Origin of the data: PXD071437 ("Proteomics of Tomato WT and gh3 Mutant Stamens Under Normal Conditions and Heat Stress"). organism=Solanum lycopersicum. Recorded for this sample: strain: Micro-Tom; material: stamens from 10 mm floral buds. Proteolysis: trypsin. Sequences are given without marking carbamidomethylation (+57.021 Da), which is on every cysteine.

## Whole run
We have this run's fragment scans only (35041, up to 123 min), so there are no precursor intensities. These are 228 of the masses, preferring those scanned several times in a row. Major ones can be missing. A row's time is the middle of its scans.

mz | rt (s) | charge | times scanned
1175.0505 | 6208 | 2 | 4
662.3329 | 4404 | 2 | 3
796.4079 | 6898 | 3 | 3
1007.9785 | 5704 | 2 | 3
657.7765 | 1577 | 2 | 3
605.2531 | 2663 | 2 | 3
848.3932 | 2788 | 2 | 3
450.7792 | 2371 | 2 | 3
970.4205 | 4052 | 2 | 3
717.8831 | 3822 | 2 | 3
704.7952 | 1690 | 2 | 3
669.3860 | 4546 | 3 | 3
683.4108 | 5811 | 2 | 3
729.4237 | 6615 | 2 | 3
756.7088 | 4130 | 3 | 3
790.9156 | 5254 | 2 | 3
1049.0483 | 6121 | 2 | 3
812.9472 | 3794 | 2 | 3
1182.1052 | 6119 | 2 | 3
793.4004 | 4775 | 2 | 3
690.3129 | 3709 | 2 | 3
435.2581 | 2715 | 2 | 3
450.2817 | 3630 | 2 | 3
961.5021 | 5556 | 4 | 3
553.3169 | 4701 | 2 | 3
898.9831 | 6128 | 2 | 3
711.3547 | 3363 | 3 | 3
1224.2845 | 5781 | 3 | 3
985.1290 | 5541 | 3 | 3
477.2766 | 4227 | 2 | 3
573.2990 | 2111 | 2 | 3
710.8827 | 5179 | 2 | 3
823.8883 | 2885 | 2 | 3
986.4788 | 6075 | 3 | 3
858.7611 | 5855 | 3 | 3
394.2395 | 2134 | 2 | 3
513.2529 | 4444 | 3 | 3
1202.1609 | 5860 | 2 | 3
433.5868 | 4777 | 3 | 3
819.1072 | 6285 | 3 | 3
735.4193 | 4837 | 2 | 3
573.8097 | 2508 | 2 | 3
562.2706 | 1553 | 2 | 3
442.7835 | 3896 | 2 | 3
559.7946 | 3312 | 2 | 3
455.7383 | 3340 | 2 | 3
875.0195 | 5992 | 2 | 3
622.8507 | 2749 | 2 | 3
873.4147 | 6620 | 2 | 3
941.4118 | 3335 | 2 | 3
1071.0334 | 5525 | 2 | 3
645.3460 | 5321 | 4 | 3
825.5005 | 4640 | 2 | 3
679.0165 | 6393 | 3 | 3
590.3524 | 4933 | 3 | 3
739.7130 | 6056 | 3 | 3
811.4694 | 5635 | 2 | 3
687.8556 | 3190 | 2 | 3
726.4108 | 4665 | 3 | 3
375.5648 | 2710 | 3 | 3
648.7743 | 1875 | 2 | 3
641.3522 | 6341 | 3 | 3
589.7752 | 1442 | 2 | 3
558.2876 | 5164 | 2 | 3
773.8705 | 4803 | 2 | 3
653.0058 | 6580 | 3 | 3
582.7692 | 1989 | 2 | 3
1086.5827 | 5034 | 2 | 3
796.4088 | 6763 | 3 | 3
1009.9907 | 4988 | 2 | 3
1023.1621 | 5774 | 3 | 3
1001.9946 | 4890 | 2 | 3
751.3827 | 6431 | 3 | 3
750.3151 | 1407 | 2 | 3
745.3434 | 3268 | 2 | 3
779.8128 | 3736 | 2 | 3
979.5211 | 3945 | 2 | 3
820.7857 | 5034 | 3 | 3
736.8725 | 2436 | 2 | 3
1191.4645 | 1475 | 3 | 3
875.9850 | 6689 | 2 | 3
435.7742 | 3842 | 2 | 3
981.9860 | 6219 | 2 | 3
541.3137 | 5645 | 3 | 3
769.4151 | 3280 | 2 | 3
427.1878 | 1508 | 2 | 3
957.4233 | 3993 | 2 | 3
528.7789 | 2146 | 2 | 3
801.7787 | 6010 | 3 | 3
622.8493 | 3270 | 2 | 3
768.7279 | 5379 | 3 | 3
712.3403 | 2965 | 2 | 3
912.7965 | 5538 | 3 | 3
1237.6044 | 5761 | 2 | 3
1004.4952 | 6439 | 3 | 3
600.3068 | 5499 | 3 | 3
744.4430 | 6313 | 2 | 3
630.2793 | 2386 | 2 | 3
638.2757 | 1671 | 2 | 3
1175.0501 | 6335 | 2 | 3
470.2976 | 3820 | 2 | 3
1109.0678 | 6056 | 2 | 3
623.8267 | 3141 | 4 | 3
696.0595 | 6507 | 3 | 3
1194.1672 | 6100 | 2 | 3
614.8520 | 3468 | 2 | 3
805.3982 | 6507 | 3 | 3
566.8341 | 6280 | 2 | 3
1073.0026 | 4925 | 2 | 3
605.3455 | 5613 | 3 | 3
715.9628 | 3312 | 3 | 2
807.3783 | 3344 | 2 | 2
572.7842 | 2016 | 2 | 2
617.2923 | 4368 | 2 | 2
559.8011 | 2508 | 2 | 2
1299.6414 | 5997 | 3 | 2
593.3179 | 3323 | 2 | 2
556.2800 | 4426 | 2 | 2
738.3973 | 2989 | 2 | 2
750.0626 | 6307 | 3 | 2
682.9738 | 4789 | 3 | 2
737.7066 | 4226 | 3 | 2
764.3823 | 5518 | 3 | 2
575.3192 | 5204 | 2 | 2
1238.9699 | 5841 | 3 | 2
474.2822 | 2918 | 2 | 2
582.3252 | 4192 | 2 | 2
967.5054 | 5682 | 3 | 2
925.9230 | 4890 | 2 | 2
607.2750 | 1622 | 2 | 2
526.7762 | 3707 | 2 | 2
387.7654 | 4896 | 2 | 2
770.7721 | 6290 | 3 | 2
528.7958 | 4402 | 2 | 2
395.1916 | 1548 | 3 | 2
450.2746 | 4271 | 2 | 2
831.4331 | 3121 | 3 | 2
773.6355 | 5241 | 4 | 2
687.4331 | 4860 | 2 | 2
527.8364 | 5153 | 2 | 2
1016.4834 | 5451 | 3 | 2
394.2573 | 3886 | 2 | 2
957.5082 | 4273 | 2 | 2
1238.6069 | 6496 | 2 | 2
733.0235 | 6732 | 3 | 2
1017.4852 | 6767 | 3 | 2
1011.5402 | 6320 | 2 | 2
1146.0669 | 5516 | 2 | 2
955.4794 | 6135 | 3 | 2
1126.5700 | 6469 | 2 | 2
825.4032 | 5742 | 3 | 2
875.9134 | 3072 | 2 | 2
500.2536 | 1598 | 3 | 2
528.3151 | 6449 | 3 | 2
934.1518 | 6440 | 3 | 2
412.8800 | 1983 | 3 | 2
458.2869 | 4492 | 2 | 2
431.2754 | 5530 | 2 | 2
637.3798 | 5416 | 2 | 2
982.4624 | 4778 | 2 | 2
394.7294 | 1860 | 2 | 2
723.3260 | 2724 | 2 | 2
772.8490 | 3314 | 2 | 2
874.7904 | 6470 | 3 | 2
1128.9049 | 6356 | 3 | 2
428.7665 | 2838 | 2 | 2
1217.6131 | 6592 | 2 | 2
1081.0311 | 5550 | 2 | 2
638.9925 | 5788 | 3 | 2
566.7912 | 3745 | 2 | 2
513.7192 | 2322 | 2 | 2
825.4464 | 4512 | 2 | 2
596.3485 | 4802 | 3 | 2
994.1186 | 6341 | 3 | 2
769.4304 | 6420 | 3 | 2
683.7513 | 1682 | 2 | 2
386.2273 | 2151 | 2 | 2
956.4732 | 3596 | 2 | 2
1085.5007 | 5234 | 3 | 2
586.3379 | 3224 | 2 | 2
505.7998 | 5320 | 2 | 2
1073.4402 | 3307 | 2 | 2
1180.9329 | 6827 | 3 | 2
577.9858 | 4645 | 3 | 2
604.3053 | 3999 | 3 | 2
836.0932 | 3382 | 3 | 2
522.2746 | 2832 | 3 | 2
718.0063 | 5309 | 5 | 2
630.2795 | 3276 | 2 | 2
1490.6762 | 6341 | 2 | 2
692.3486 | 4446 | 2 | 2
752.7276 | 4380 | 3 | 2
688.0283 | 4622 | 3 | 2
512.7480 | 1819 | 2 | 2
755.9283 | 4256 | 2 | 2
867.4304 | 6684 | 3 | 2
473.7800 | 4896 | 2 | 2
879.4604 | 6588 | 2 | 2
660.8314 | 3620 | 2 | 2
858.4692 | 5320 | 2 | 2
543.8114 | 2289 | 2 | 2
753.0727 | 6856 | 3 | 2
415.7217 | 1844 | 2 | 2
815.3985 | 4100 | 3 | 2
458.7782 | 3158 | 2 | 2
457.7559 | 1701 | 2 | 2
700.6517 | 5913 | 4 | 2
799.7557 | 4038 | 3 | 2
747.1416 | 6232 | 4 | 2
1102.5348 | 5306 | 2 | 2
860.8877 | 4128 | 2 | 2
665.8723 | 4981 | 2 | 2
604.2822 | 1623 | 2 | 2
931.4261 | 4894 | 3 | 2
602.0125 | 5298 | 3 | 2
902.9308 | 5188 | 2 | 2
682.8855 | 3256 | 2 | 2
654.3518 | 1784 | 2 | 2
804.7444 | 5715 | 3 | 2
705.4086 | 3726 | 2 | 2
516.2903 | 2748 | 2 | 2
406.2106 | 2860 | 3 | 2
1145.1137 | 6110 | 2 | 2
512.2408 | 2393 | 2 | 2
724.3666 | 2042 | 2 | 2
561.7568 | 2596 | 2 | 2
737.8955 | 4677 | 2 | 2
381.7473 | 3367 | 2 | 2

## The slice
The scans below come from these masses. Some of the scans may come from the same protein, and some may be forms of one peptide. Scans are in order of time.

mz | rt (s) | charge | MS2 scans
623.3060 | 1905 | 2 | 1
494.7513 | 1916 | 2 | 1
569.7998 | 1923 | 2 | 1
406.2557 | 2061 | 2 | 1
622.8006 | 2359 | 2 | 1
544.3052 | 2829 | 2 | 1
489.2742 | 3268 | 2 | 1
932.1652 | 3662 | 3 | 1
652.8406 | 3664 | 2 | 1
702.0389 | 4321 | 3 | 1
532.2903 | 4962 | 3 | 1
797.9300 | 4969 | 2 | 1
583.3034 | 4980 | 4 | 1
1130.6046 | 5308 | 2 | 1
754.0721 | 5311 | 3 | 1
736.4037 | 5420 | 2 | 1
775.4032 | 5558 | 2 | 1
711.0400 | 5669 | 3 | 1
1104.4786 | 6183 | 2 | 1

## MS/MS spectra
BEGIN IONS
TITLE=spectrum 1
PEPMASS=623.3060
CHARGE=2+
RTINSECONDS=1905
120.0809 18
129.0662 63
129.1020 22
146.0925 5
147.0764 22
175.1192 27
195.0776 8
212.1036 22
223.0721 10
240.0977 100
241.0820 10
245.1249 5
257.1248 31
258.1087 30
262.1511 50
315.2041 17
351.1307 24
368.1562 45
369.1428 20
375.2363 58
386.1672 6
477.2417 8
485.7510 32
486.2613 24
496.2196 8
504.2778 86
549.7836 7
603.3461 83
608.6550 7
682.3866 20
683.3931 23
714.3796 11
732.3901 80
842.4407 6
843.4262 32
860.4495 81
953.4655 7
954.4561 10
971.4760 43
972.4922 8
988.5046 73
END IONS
Suggested sequence: EQQQEVELSR, probability 99%
Assignments:
m/z 240.0977: b(2)-18
m/z 504.2778: y(4)
m/z 603.3461: y(5)
m/z 860.4495: y(7)
m/z 732.3901: y(6)
m/z 988.5046: y(8)
m/z 375.2363: y(3)
m/z 262.1511: y(2)
m/z 368.1562: b(3)-18
m/z 971.4760: y(8)-17
m/z 485.7510: y(8)-18^2+
m/z 843.4262: y(7)-17
m/z 257.1248: int. QQ
m/z 258.1087: b(2)
m/z 175.1192: y(1)
m/z 369.1428: b(3)-17
m/z 714.3796: y(6)-18
m/z 241.0820: b(2)-17
m/z 496.2196: b(4)-18
m/z 549.7836: y(9)-18^2+
m/z 842.4407: y(7)-18
m/z 386.1672: b(3)
m/z 245.1249: y(2)-17

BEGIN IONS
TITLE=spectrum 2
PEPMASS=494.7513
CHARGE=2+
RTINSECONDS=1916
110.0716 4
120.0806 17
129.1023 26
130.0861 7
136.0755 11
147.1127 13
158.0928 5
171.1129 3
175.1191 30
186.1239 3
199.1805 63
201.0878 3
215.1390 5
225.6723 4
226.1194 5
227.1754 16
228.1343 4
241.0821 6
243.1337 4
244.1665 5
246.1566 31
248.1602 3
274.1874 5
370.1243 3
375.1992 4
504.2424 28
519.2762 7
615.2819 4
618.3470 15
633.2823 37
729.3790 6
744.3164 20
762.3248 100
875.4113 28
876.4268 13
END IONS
Suggested sequence: LLEEEEAR, probability 99%
Assignments:
m/z 762.3248: y(6)
m/z 199.1805: a(2)
m/z 633.2823: y(5)
m/z 246.1566: y(2)
m/z 175.1191: y(1)
m/z 504.2424: y(4)
m/z 875.4113: y(7)
m/z 744.3164: y(6)-18
m/z 227.1754: b(2)
m/z 215.1390: int. LE-28
m/z 158.0928: y(1)-17
m/z 375.1992: y(3)
m/z 243.1337: int. LE
m/z 201.0878: int. EA

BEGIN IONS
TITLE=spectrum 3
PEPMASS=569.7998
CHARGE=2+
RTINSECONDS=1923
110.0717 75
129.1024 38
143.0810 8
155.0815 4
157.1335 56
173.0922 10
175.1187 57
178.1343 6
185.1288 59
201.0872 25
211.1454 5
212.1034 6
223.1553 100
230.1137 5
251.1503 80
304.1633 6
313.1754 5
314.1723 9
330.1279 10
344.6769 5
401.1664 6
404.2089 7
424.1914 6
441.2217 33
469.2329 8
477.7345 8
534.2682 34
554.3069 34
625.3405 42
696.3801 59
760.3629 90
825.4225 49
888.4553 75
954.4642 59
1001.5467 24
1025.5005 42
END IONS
Suggested sequence: LAEEAALHER, probability 90%
Assignments:
m/z 223.1553: int. LH-28
m/z 251.1503: int. LH
m/z 110.0717: imm. H
m/z 696.3801: y(6)
m/z 954.4642: y(8)
m/z 185.1288: b(2)
m/z 175.1187: y(1)
m/z 157.1335: a(2)
m/z 825.4225: y(7)
m/z 625.3405: y(5)
m/z 1025.5005: y(9)
m/z 554.3069: y(4)
m/z 441.2217: y(3)
m/z 201.0872: int. AE
m/z 330.1279: int. AEE
m/z 173.0922: int. AE-28
m/z 314.1723: b(3)
m/z 477.7345: y(8)^2+
m/z 143.0810: int. AA
m/z 404.2089: y(7)-18^2+
m/z 401.1664: int. AEEA
m/z 304.1633: y(2)
m/z 424.1914: y(3)-17
m/z 313.1754: y(5)^2+

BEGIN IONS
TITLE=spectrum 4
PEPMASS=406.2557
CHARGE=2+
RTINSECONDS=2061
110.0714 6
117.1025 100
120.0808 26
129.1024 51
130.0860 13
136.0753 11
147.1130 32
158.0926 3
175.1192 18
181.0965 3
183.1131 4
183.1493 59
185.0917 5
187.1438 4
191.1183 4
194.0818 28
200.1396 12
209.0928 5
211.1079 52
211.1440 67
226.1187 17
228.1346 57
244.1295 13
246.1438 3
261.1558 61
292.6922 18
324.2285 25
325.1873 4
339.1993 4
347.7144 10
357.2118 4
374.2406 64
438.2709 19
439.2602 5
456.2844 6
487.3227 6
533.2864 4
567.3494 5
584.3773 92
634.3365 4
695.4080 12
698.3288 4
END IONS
Suggested sequence: VQPILNK, probability 99%
Assignments:
m/z 584.3773: y(5)
m/z 211.1440: int. PI
m/z 374.2406: y(3)
m/z 261.1558: y(2)
m/z 183.1493: int. PI-28
m/z 228.1346: b(2)
m/z 211.1079: b(2)-17
m/z 129.1024: y(1)-18
m/z 147.1130: y(1)
m/z 324.2285: int. PIL
m/z 438.2709: b(4)
m/z 292.6922: y(5)^2+
m/z 226.1187: int. QP
m/z 244.1295: y(2)-17
m/z 130.0860: y(1)-17
m/z 200.1396: a(2)
m/z 695.4080: y(6)-17
m/z 487.3227: y(4)
m/z 567.3494: y(5)-17
m/z 357.2118: y(3)-17
m/z 325.1873: b(3)

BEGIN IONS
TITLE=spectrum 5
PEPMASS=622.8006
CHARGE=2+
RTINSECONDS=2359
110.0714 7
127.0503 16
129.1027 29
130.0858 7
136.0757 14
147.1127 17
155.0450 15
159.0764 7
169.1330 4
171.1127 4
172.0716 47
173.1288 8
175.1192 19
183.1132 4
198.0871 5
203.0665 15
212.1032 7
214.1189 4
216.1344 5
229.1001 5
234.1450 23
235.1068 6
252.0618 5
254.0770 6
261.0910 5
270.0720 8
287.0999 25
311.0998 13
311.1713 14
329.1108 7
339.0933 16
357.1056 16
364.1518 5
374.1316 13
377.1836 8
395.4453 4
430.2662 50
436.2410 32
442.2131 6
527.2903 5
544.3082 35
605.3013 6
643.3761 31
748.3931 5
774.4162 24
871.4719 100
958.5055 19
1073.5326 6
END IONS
Suggested sequence: GNDSPMVNPVSK, probability 99%
Assignments:
m/z 871.4719: y(8)
m/z 430.2662: y(4)
m/z 172.0716: b(2)
m/z 544.3082: y(5)
m/z 436.2410: y(8)^2+
m/z 643.3761: y(6)
m/z 129.1027: y(1)-18
m/z 287.0999: b(3)
m/z 774.4162: y(7)
m/z 234.1450: y(2)
m/z 958.5055: y(9)
m/z 147.1127: y(1)
m/z 357.1056: b(4)-17
m/z 203.0665: int. DS
m/z 155.0450: b(2)-17
m/z 311.1713: int. VNP
m/z 374.1316: b(4)
m/z 270.0720: b(3)-17
m/z 130.0858: y(1)-17
m/z 212.1032: int. NP
m/z 442.2131: int. PMVN
m/z 1073.5326: y(10)
m/z 229.1001: int. PM
m/z 216.1344: y(2)-18
m/z 214.1189: int. VN

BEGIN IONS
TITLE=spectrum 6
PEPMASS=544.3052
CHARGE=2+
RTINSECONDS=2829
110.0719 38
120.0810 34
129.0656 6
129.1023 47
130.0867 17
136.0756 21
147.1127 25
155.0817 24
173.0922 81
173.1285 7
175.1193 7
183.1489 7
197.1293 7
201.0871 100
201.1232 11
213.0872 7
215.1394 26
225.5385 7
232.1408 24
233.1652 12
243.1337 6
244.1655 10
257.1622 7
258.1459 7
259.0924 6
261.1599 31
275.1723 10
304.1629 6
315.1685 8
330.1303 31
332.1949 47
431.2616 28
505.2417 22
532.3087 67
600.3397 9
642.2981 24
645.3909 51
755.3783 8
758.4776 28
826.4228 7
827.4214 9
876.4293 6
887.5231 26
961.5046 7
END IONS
Suggested sequence: AEELITVGQK, probability 99%
Assignments:
m/z 201.0871: b(2)
m/z 173.0922: a(2)
m/z 532.3087: y(5)
m/z 645.3909: y(6)
m/z 332.1949: y(3)
m/z 129.1023: y(1)-18
m/z 330.1303: b(3)
m/z 758.4776: y(7)
m/z 431.2616: y(4)
m/z 215.1394: int. IT
m/z 887.5231: y(8)
m/z 147.1127: y(1)
m/z 130.0867: y(1)-17
m/z 201.1232: int. TV
m/z 275.1723: y(2)
m/z 315.1685: y(3)-17
m/z 173.1285: int. TV-28
m/z 197.1293: int. IT-18
m/z 257.1622: y(2)-18
m/z 258.1459: y(2)-17
m/z 243.1337: int. EL
m/z 259.0924: int. EE

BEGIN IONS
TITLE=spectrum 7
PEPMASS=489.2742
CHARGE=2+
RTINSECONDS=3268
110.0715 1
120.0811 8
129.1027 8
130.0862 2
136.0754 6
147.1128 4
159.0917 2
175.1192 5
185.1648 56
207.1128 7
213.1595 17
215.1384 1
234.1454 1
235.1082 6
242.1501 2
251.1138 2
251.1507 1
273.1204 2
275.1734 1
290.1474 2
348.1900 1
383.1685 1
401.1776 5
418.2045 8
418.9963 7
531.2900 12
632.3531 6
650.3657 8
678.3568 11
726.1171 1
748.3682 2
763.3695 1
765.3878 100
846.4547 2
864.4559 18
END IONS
Suggested sequence: IVSFIQRD, probability 99%
Assignments:
m/z 765.3878: y(6)
m/z 185.1648: a(2)
m/z 864.4559: y(7)
m/z 213.1595: b(2)
m/z 531.2900: y(4)
m/z 678.3568: y(5)
m/z 120.0811: imm. F
m/z 418.2045: y(3)
m/z 207.1128: int. SF-28
m/z 235.1082: int. SF
m/z 401.1776: y(3)-17
m/z 242.1501: int. IQ
m/z 748.3682: y(6)-17
m/z 273.1204: y(2)-17
m/z 846.4547: y(7)-18
m/z 290.1474: y(2)
m/z 348.1900: int. SFI

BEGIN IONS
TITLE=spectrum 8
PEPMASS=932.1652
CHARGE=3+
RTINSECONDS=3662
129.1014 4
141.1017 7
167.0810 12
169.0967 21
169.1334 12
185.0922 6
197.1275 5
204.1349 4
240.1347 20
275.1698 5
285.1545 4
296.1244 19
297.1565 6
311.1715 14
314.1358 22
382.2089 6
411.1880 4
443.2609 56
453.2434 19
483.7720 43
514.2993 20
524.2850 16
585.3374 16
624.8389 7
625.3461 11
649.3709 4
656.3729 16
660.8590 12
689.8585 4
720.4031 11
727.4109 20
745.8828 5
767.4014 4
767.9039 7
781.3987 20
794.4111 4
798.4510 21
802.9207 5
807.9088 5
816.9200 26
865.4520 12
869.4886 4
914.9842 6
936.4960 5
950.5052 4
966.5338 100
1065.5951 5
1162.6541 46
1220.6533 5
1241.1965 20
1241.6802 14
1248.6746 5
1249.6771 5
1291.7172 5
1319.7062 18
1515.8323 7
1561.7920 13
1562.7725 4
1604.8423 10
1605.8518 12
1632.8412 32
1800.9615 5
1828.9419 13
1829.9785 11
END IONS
Suggested sequence: PSEPQALGRPTELGGAAPVPAAAAAAPAAGK, probability 99%
Assignments:
m/z 966.5338: y(12)
m/z 443.2609: y(5)
m/z 1162.6541: y(14)
m/z 483.7720: y(12)^2+
m/z 1632.8412: b(17)
m/z 816.9200: b(17)^2+
m/z 314.1358: b(3)
m/z 169.0967: int. AP
m/z 798.4510: y(10)
m/z 727.4109: y(9)
m/z 514.2993: y(6)
m/z 240.1347: int. AAP
m/z 781.3987: b(16)^2+
m/z 1241.1965: y(28)^2+
m/z 296.1244: b(3)-18
m/z 453.2434: int. PAAAAA
m/z 656.3729: y(8)
m/z 585.3374: y(7)
m/z 311.1715: int. PAAA
m/z 1828.9419: b(19)
m/z 1561.7920: b(16)
m/z 865.4520: b(18)^2+
m/z 169.1334: int. PV-28
m/z 1605.8518: a(17) 13C
m/z 167.0810: b(2)-18
m/z 1604.8423: a(17)
m/z 141.1017: int. AP-28
m/z 382.2089: int. PAAAA
m/z 185.0922: b(2)
m/z 914.9842: b(19)^2+
m/z 297.1565: int. PQA
m/z 936.4960: b(9)
m/z 807.9088: b(17)-18^2+
m/z 197.1275: int. PV
m/z 1065.5951: y(13)
m/z 275.1698: y(3)
m/z 1800.9615: a(19)
m/z 745.8828: b(15)^2+
m/z 204.1349: y(2)
m/z 129.1014: y(1)-18
m/z 411.1880: b(4)
m/z 869.4886: y(11)
m/z 285.1545: int. AAAA

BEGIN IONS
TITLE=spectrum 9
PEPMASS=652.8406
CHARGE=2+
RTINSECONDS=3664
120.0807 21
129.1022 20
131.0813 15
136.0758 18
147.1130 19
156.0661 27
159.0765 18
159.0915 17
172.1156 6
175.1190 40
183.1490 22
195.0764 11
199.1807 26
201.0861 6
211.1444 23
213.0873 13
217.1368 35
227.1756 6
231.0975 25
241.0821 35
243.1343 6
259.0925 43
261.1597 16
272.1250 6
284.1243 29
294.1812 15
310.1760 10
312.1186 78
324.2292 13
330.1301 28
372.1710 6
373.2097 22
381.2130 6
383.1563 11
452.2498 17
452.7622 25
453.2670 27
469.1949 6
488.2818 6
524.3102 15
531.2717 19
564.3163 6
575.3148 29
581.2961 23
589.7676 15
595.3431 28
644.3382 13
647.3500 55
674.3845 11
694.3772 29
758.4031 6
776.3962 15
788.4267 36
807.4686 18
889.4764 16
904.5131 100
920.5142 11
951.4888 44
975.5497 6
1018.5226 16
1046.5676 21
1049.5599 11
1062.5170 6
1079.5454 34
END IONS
Suggested sequence: EEAAPLIEAAYK, probability 99%
Assignments:
m/z 904.5131: y(8)
m/z 312.1186: b(3)-18
m/z 259.0925: b(2)
m/z 241.0821: b(2)-18
m/z 694.3772: y(6)
m/z 595.3431: int. PLIEAA
m/z 330.1301: b(3)
m/z 453.2670: y(8)^2+ 13C
m/z 231.0975: a(2)
m/z 452.7622: y(8)^2+
m/z 581.2961: y(5)
m/z 129.1022: y(1)-18
m/z 147.1130: y(1)
m/z 136.0758: imm. Y
m/z 807.4686: y(7)
m/z 452.2498: y(4)
m/z 524.3102: int. PLIEA
m/z 324.2292: int. PLI
m/z 383.1563: b(4)-18
m/z 310.1760: y(2)
m/z 975.5497: y(9)
m/z 488.2818: y(9)^2+
m/z 381.2130: y(3)
m/z 272.1250: int. EAA

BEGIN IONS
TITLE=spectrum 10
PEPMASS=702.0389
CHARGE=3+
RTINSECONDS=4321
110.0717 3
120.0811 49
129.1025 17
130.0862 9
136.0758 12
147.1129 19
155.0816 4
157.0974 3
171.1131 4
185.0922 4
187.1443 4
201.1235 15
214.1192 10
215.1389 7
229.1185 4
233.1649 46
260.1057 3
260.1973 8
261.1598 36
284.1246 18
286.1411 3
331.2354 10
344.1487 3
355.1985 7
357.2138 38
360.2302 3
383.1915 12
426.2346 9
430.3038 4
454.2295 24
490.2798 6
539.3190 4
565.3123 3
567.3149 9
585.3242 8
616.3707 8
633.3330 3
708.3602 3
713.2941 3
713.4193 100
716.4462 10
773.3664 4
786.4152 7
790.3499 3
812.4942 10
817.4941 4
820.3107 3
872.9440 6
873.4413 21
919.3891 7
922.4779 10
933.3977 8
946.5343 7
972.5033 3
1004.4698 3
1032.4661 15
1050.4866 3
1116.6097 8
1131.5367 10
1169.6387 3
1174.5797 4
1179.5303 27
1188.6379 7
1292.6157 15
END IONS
Suggested sequence: LFVCTGEKDELVPGEVAIK, probability 99%
Assignments:
m/z 713.4193: y(7)
m/z 120.0811: imm. F
m/z 233.1649: a(2)
m/z 357.2138: y(7)^2+
m/z 261.1598: b(2)
m/z 1179.5303: b(10)
m/z 454.2295: int. PGEVA
m/z 147.1129: y(1)
m/z 284.1246: int. PGE
m/z 129.1025: y(1)-18
m/z 1292.6157: b(11)
m/z 201.1235: int. EV-28
m/z 383.1915: int. VPGE
m/z 922.4779: y(17)^2+
m/z 812.4942: y(8)
m/z 331.2354: y(3)
m/z 567.3149: int. PGEVAI
m/z 130.0862: y(1)-17
m/z 585.3242: y(11)^2+
m/z 616.3707: y(6)
m/z 260.1973: y(2)
m/z 872.9440: y(16)^2+
m/z 430.3038: y(4)
m/z 171.1131: int. VA
m/z 229.1185: int. EV
m/z 155.0816: int. PG
m/z 286.1411: int. GEV
m/z 360.2302: b(3)
m/z 1169.6387: y(11)
m/z 1050.4866: b(9)
m/z 260.1057: int. VC

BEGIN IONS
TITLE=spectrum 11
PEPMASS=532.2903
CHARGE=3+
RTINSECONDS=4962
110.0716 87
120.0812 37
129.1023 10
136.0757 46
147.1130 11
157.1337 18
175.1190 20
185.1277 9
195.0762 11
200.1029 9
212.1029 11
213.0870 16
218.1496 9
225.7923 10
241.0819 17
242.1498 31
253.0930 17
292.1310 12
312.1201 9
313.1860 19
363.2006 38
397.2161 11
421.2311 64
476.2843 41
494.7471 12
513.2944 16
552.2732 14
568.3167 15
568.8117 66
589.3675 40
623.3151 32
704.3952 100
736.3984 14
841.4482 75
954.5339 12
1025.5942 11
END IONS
Suggested sequence: QEALQALHDLITSR, probability 99%
Assignments:
m/z 704.3952: y(6)
m/z 110.0716: imm. H
m/z 841.4482: y(7)
m/z 568.8117: y(10)-17^2+
m/z 421.2311: y(7)^2+
m/z 476.2843: y(4)
m/z 589.3675: y(5)
m/z 363.2006: y(3)
m/z 623.3151: b(6)-18
m/z 242.1498: int. LQ
m/z 175.1190: y(1)
m/z 313.1860: int. ALQ
m/z 157.1337: int. AL-28
m/z 241.0819: b(2)-17
m/z 253.0930: int. HD
m/z 513.2944: y(9)^2+
m/z 568.3167: y(10)-18^2+
m/z 552.2732: b(5)-18
m/z 736.3984: b(7)-18
m/z 954.5339: y(8)
m/z 494.7471: b(9)-18^2+
m/z 312.1201: b(3)-17
m/z 200.1029: int. QA
m/z 185.1277: int. AL

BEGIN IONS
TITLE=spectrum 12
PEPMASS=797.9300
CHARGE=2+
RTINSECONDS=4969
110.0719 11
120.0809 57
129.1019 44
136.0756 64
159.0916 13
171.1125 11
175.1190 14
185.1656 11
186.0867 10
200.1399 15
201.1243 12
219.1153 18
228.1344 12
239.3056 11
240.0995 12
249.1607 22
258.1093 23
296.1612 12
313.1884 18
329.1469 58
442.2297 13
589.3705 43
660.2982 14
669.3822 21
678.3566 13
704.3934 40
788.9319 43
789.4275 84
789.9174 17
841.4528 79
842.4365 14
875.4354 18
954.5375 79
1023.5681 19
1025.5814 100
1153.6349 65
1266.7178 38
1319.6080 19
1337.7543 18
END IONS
The same neutral mass as scan 11, at another charge and at about the same time. Shared peaks include that scan's y(1), y(5), y(6), y(7) and y(8).
Suggested sequence: QEALQALHDLITSR, probability 99%
Assignments:
m/z 1025.5814: y(9)
m/z 841.4528: y(7)
m/z 954.5375: y(8)
m/z 1153.6349: y(10)
m/z 329.1469: b(3)
m/z 788.9319: precursor-18^2+
m/z 589.3705: y(5)
m/z 704.3934: y(6)
m/z 1266.7178: y(11)
m/z 258.1093: b(2)
m/z 669.3822: y(12)^2+
m/z 313.1884: int. ALQ
m/z 1337.7543: y(12)
m/z 175.1190: y(1)
m/z 442.2297: b(4)
m/z 240.0995: b(2)-18
m/z 110.0719: imm. H

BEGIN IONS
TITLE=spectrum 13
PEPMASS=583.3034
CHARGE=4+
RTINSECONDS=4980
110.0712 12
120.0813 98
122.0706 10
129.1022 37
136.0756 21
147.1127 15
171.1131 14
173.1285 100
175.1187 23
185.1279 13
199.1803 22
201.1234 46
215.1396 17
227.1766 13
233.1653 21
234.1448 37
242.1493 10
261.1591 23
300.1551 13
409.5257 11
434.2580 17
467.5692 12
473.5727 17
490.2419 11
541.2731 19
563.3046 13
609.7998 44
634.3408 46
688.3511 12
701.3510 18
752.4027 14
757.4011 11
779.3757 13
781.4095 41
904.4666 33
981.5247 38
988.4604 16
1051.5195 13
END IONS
Suggested sequence: QSIEAEGLRDHLSLFAESLSK, probability 90%
Assignments:
m/z 173.1285: int. SI-28
m/z 120.0813: imm. F
m/z 201.1234: int. SI
m/z 634.3408: y(6)
m/z 609.7998: b(11)-18^2+
m/z 781.4095: y(7)
m/z 981.5247: y(9)
m/z 129.1022: y(1)-18
m/z 234.1448: y(2)
m/z 261.1591: int. LF
m/z 233.1653: int. LF-28
m/z 434.2580: y(4)
m/z 147.1127: y(1)
m/z 171.1131: int. GL
m/z 300.1551: int. EGL
m/z 563.3046: y(5)
m/z 110.0712: imm. H

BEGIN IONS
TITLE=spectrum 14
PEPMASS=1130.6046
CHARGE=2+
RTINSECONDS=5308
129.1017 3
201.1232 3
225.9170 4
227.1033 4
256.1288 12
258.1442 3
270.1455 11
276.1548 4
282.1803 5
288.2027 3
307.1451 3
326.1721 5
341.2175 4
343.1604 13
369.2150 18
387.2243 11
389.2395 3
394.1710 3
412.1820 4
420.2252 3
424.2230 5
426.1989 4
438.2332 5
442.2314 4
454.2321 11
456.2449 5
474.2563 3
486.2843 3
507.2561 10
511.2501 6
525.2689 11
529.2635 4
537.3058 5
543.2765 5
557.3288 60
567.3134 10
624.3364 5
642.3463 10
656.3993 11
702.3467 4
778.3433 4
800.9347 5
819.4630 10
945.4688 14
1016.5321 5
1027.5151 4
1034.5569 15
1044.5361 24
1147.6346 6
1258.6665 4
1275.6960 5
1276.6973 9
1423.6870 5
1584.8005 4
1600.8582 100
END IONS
Suggested sequence: LSSVSSVPEVQLSQYVPALEK, probability 99%
Assignments:
m/z 1600.8582: y(14)
m/z 557.3288: y(5)
m/z 369.2150: b(4)-18
m/z 1034.5569: y(9)
m/z 454.2321: int. PEVQ
m/z 270.1455: b(3)-18
m/z 656.3993: y(6)
m/z 387.2243: b(4)
m/z 819.4630: y(7)
m/z 642.3463: b(7)-18
m/z 567.3134: int. PEVQL
m/z 1147.6346: y(10)
m/z 326.1721: int. VPE
m/z 1275.6960: y(11)
m/z 543.2765: b(6)-18
m/z 282.1803: int. PAL
m/z 800.9347: y(14)^2+
m/z 456.2449: b(5)-18
m/z 276.1548: y(2)
m/z 227.1033: int. PE
m/z 341.2175: int. VQL
m/z 1258.6665: y(11)-17
m/z 474.2563: b(5)
m/z 389.2395: y(3)
m/z 129.1017: y(1)-18
m/z 201.1232: b(2)
m/z 258.1442: y(2)-18

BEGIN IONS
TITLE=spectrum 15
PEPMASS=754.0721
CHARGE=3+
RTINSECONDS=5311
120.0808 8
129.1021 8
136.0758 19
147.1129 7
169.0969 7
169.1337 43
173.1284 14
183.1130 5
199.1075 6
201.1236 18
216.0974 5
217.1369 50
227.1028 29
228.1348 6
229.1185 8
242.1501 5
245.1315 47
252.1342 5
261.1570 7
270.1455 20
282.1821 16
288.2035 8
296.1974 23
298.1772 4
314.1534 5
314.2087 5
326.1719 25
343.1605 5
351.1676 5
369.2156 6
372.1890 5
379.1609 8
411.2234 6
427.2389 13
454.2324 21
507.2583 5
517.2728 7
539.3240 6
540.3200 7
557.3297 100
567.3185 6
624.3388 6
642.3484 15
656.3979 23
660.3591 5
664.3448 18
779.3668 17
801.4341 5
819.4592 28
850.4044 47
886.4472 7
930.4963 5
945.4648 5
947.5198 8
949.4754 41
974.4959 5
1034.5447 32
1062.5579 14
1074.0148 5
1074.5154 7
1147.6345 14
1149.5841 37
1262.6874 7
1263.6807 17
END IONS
Same neutral mass as scan 14, in a different charge state and at about the same time. The peaks in common include that scan's b(2), y(5), y(6), y(7), y(9) and y(10).
Suggested sequence: LSSVSSVPEVQLSQYVPALEK, probability 99%
Assignments:
m/z 557.3297: y(5)
m/z 1034.5447: y(9)
m/z 819.4592: y(7)
m/z 326.1719: int. VPE
m/z 656.3979: y(6)
m/z 454.2324: int. PEVQ
m/z 270.1455: b(3)-18
m/z 136.0758: imm. Y
m/z 201.1236: b(2)
m/z 282.1821: int. PAL
m/z 642.3484: b(7)-18
m/z 1147.6345: y(10)
m/z 173.1284: a(2)
m/z 947.5198: y(8)
m/z 129.1021: y(1)-18
m/z 379.1609: int. SQY
m/z 147.1129: y(1)
m/z 886.4472: b(9)
m/z 411.2234: int. PALE
m/z 369.2156: b(4)-18
m/z 539.3240: y(5)-18
m/z 183.1130: b(2)-18
m/z 930.4963: y(8)-17
m/z 660.3591: b(7)

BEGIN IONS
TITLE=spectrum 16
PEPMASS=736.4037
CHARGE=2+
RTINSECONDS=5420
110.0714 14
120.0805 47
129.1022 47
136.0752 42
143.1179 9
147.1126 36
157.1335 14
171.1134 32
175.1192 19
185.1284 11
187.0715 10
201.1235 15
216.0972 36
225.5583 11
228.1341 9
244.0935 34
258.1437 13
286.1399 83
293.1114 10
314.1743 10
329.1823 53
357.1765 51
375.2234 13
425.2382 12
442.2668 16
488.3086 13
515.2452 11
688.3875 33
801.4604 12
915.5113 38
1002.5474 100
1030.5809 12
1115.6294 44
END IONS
Suggested sequence: LGDALSNLAEIVEK, probability 99%
Assignments:
m/z 1002.5474: y(9)
m/z 286.1399: b(3)
m/z 329.1823: a(4)
m/z 357.1765: b(4)
m/z 129.1022: y(1)-18
m/z 1115.6294: y(10)
m/z 915.5113: y(8)
m/z 147.1126: y(1)
m/z 244.0935: int. GDA
m/z 688.3875: y(6)
m/z 171.1134: b(2)
m/z 201.1235: int. LS
m/z 157.1335: int. AL-28
m/z 488.3086: y(4)
m/z 375.2234: y(3)
m/z 258.1437: a(3)
m/z 185.1284: int. AL
m/z 187.0715: int. DA
m/z 228.1341: int. NL
m/z 143.1179: a(2)

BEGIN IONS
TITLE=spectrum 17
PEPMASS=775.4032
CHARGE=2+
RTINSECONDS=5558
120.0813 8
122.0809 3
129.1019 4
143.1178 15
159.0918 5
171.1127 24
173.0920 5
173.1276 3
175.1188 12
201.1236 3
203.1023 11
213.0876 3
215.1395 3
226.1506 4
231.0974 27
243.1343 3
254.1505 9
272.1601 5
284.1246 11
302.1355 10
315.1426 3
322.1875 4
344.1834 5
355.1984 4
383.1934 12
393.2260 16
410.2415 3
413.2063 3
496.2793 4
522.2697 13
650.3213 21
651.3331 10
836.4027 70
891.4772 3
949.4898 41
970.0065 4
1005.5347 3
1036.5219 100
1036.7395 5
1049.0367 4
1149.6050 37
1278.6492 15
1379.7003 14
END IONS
Suggested sequence: VATELSLWQEAFR, probability 99%
Assignments:
m/z 1036.5219: y(8)
m/z 836.4027: y(6)
m/z 949.4898: y(7)
m/z 1149.6050: y(9)
m/z 231.0974: int. TE
m/z 171.1127: b(2)
m/z 650.3213: y(5)
m/z 393.2260: y(3)
m/z 1278.6492: y(10)
m/z 143.1178: a(2)
m/z 1379.7003: y(11)
m/z 522.2697: y(4)
m/z 175.1188: y(1)
m/z 383.1934: b(4)-18
m/z 284.1246: int. ATE-18
m/z 203.1023: int. TE-28
m/z 302.1355: int. ATE
m/z 254.1505: b(3)-18
m/z 120.0813: imm. F
m/z 272.1601: b(3)
m/z 173.0920: int. AT
m/z 159.0918: imm. W
m/z 344.1834: int. TEL
m/z 496.2793: b(5)-18
m/z 322.1875: y(2)
m/z 243.1343: int. EL
m/z 173.1276: int. LS-28
m/z 201.1236: int. LS
m/z 215.1395: int. EL-28
m/z 315.1426: int. WQ
m/z 213.0876: int. TE-18

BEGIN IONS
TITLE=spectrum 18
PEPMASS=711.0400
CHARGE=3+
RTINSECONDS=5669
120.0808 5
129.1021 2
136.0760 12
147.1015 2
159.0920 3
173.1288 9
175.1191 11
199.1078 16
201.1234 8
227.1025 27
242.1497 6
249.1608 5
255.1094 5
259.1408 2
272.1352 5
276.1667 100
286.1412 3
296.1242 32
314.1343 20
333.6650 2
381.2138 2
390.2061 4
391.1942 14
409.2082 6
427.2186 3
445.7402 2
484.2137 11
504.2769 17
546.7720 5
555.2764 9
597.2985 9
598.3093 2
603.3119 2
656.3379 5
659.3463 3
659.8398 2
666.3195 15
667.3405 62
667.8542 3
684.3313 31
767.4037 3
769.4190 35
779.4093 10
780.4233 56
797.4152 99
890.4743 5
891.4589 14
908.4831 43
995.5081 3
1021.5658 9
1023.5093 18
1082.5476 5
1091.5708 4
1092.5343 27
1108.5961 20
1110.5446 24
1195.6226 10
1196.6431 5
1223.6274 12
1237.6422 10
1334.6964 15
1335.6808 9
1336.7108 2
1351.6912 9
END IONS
Suggested sequence: DRPDLSLPESLQLYLDTR, probability 99%
Assignments:
m/z 276.1667: y(2)
m/z 797.4152: b(7)
m/z 667.3405: y(5)
m/z 780.4233: y(6)
m/z 908.4831: y(7)
m/z 769.4190: a(7)
m/z 296.1242: int. PES-18
m/z 684.3313: b(6)
m/z 227.1025: int. PE
m/z 1092.5343: b(10)-18
m/z 1110.5446: b(10)
m/z 1108.5961: y(9)
m/z 314.1343: int. PES
m/z 1023.5093: b(9)
m/z 504.2769: y(4)
m/z 199.1078: int. PE-28
m/z 1334.6964: y(11)
m/z 666.3195: b(6)-18
m/z 891.4589: y(7)-17
m/z 391.1942: y(3)
m/z 136.0760: imm. Y
m/z 1223.6274: b(11)
m/z 484.2137: b(4)
m/z 175.1191: y(1)
m/z 1237.6422: y(10)
m/z 779.4093: b(7)-18
m/z 555.2764: int. PESLQ
m/z 1021.5658: y(8)
m/z 597.2985: b(5)
m/z 1351.6912: b(12)
m/z 173.1288: int. LS-28
m/z 201.1234: int. LS
m/z 242.1497: int. LQ
m/z 890.4743: y(7)-18
m/z 272.1352: b(2)
m/z 546.7720: b(10)-18^2+
m/z 1082.5476: a(10)
m/z 656.3379: a(6)
m/z 255.1094: b(2)-17
m/z 1091.5708: y(9)-17
m/z 390.2061: b(7)-18^2+
m/z 427.2186: int. SLPE
m/z 667.8542: y(11)^2+
m/z 445.7402: y(7)-18^2+
m/z 603.3119: b(11)-18^2+
m/z 259.1408: y(2)-17
m/z 333.6650: b(6)-18^2+

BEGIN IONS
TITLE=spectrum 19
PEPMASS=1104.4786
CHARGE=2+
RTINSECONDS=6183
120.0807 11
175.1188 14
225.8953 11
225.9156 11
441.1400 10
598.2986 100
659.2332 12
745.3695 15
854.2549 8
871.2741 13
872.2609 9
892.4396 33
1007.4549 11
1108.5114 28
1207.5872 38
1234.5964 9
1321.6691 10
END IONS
Suggested sequence: [+42.0106]-ADSDNNNDIVTDFFPYYR, probability 90%
Assignments:
m/z 598.2986: y(4)
m/z 1207.5872: y(9)
m/z 892.4396: y(6)
m/z 1108.5114: y(8)
m/z 745.3695: y(5)
m/z 175.1188: y(1)
m/z 871.2741: b(8)-17
m/z 659.2332: b(6)
m/z 1007.4549: y(7)
m/z 120.0807: imm. F

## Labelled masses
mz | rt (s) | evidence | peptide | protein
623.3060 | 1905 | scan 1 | EQQQEVELSR | Eukaryotic translation initiation factor 3 subunit A (A0A3Q7HZS6)
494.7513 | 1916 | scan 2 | LLEEEEAR | Eukaryotic translation initiation factor 3 subunit A (A0A3Q7HZS6)
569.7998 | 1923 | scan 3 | LAEEAALHER | Eukaryotic translation initiation factor 3 subunit A (A0A3Q7HZS6)
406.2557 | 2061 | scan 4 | VQPILNK | Eukaryotic translation initiation factor 3 subunit A (A0A3Q7HZS6)
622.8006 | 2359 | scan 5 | GNDSPMVNPVSK | ASH1
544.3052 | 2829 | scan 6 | AEELITVGQK | Eukaryotic translation initiation factor 3 subunit A (A0A3Q7HZS6)
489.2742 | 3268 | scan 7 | IVSFIQRD | ASH1
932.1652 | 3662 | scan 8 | PSEPQALGRPTELGGAAPVPAAAAAAPAAGK | Eukaryotic translation initiation factor 3 subunit A (A0A3Q7HZS6)
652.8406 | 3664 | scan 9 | EEAAPLIEAAYK | Eukaryotic translation initiation factor 3 subunit A (A0A3Q7HZS6)
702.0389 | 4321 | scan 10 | LFVCTGEKDELVPGEVAIK | ASH1
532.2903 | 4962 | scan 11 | QEALQALHDLITSR | Eukaryotic translation initiation factor 3 subunit A (A0A3Q7HZS6)
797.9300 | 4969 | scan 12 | QEALQALHDLITSR | Eukaryotic translation initiation factor 3 subunit A (A0A3Q7HZS6)
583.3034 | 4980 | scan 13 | QSIEAEGLRDHLSLFAESLSK | Eukaryotic translation initiation factor 3 subunit A (A0A3Q7HZS6)
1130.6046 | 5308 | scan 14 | LSSVSSVPEVQLSQYVPALEK | Eukaryotic translation initiation factor 3 subunit A (A0A3Q7HZS6)
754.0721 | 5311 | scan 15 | LSSVSSVPEVQLSQYVPALEK | Eukaryotic translation initiation factor 3 subunit A (A0A3Q7HZS6)
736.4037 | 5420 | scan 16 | LGDALSNLAEIVEK | Eukaryotic translation initiation factor 3 subunit A (A0A3Q7HZS6)
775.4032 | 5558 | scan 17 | VATELSLWQEAFR | Eukaryotic translation initiation factor 3 subunit A (A0A3Q7HZS6)
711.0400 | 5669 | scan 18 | DRPDLSLPESLQLYLDTR | Eukaryotic translation initiation factor 3 subunit A (A0A3Q7HZS6)
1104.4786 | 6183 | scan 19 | [+42.0106]-ADSDNNNDIVTDFFPYYR | ASH1

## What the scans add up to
- Scans 1, 2, 3, 4, 6, 8, 9, 11, 12, 13, 14, 15, 16, 17 and 18: 13 peptides of Eukaryotic translation initiation factor 3 subunit A (A0A3Q7HZS6). These scans cover residues 14-37, 217-234, 240-252, 414-420, 428-448, 511-531, 546-559, 696-707, 710-729, 806-813 and 867-897 of its 956 residues.
- Scans 5, 7, 10 and 19: 4 peptides of Acylsugar acylhydrolase 1 (ASH1, K4C1J7). These scans cover residues 2-19, 230-241, 254-272 and 315-322 of its 322 residues.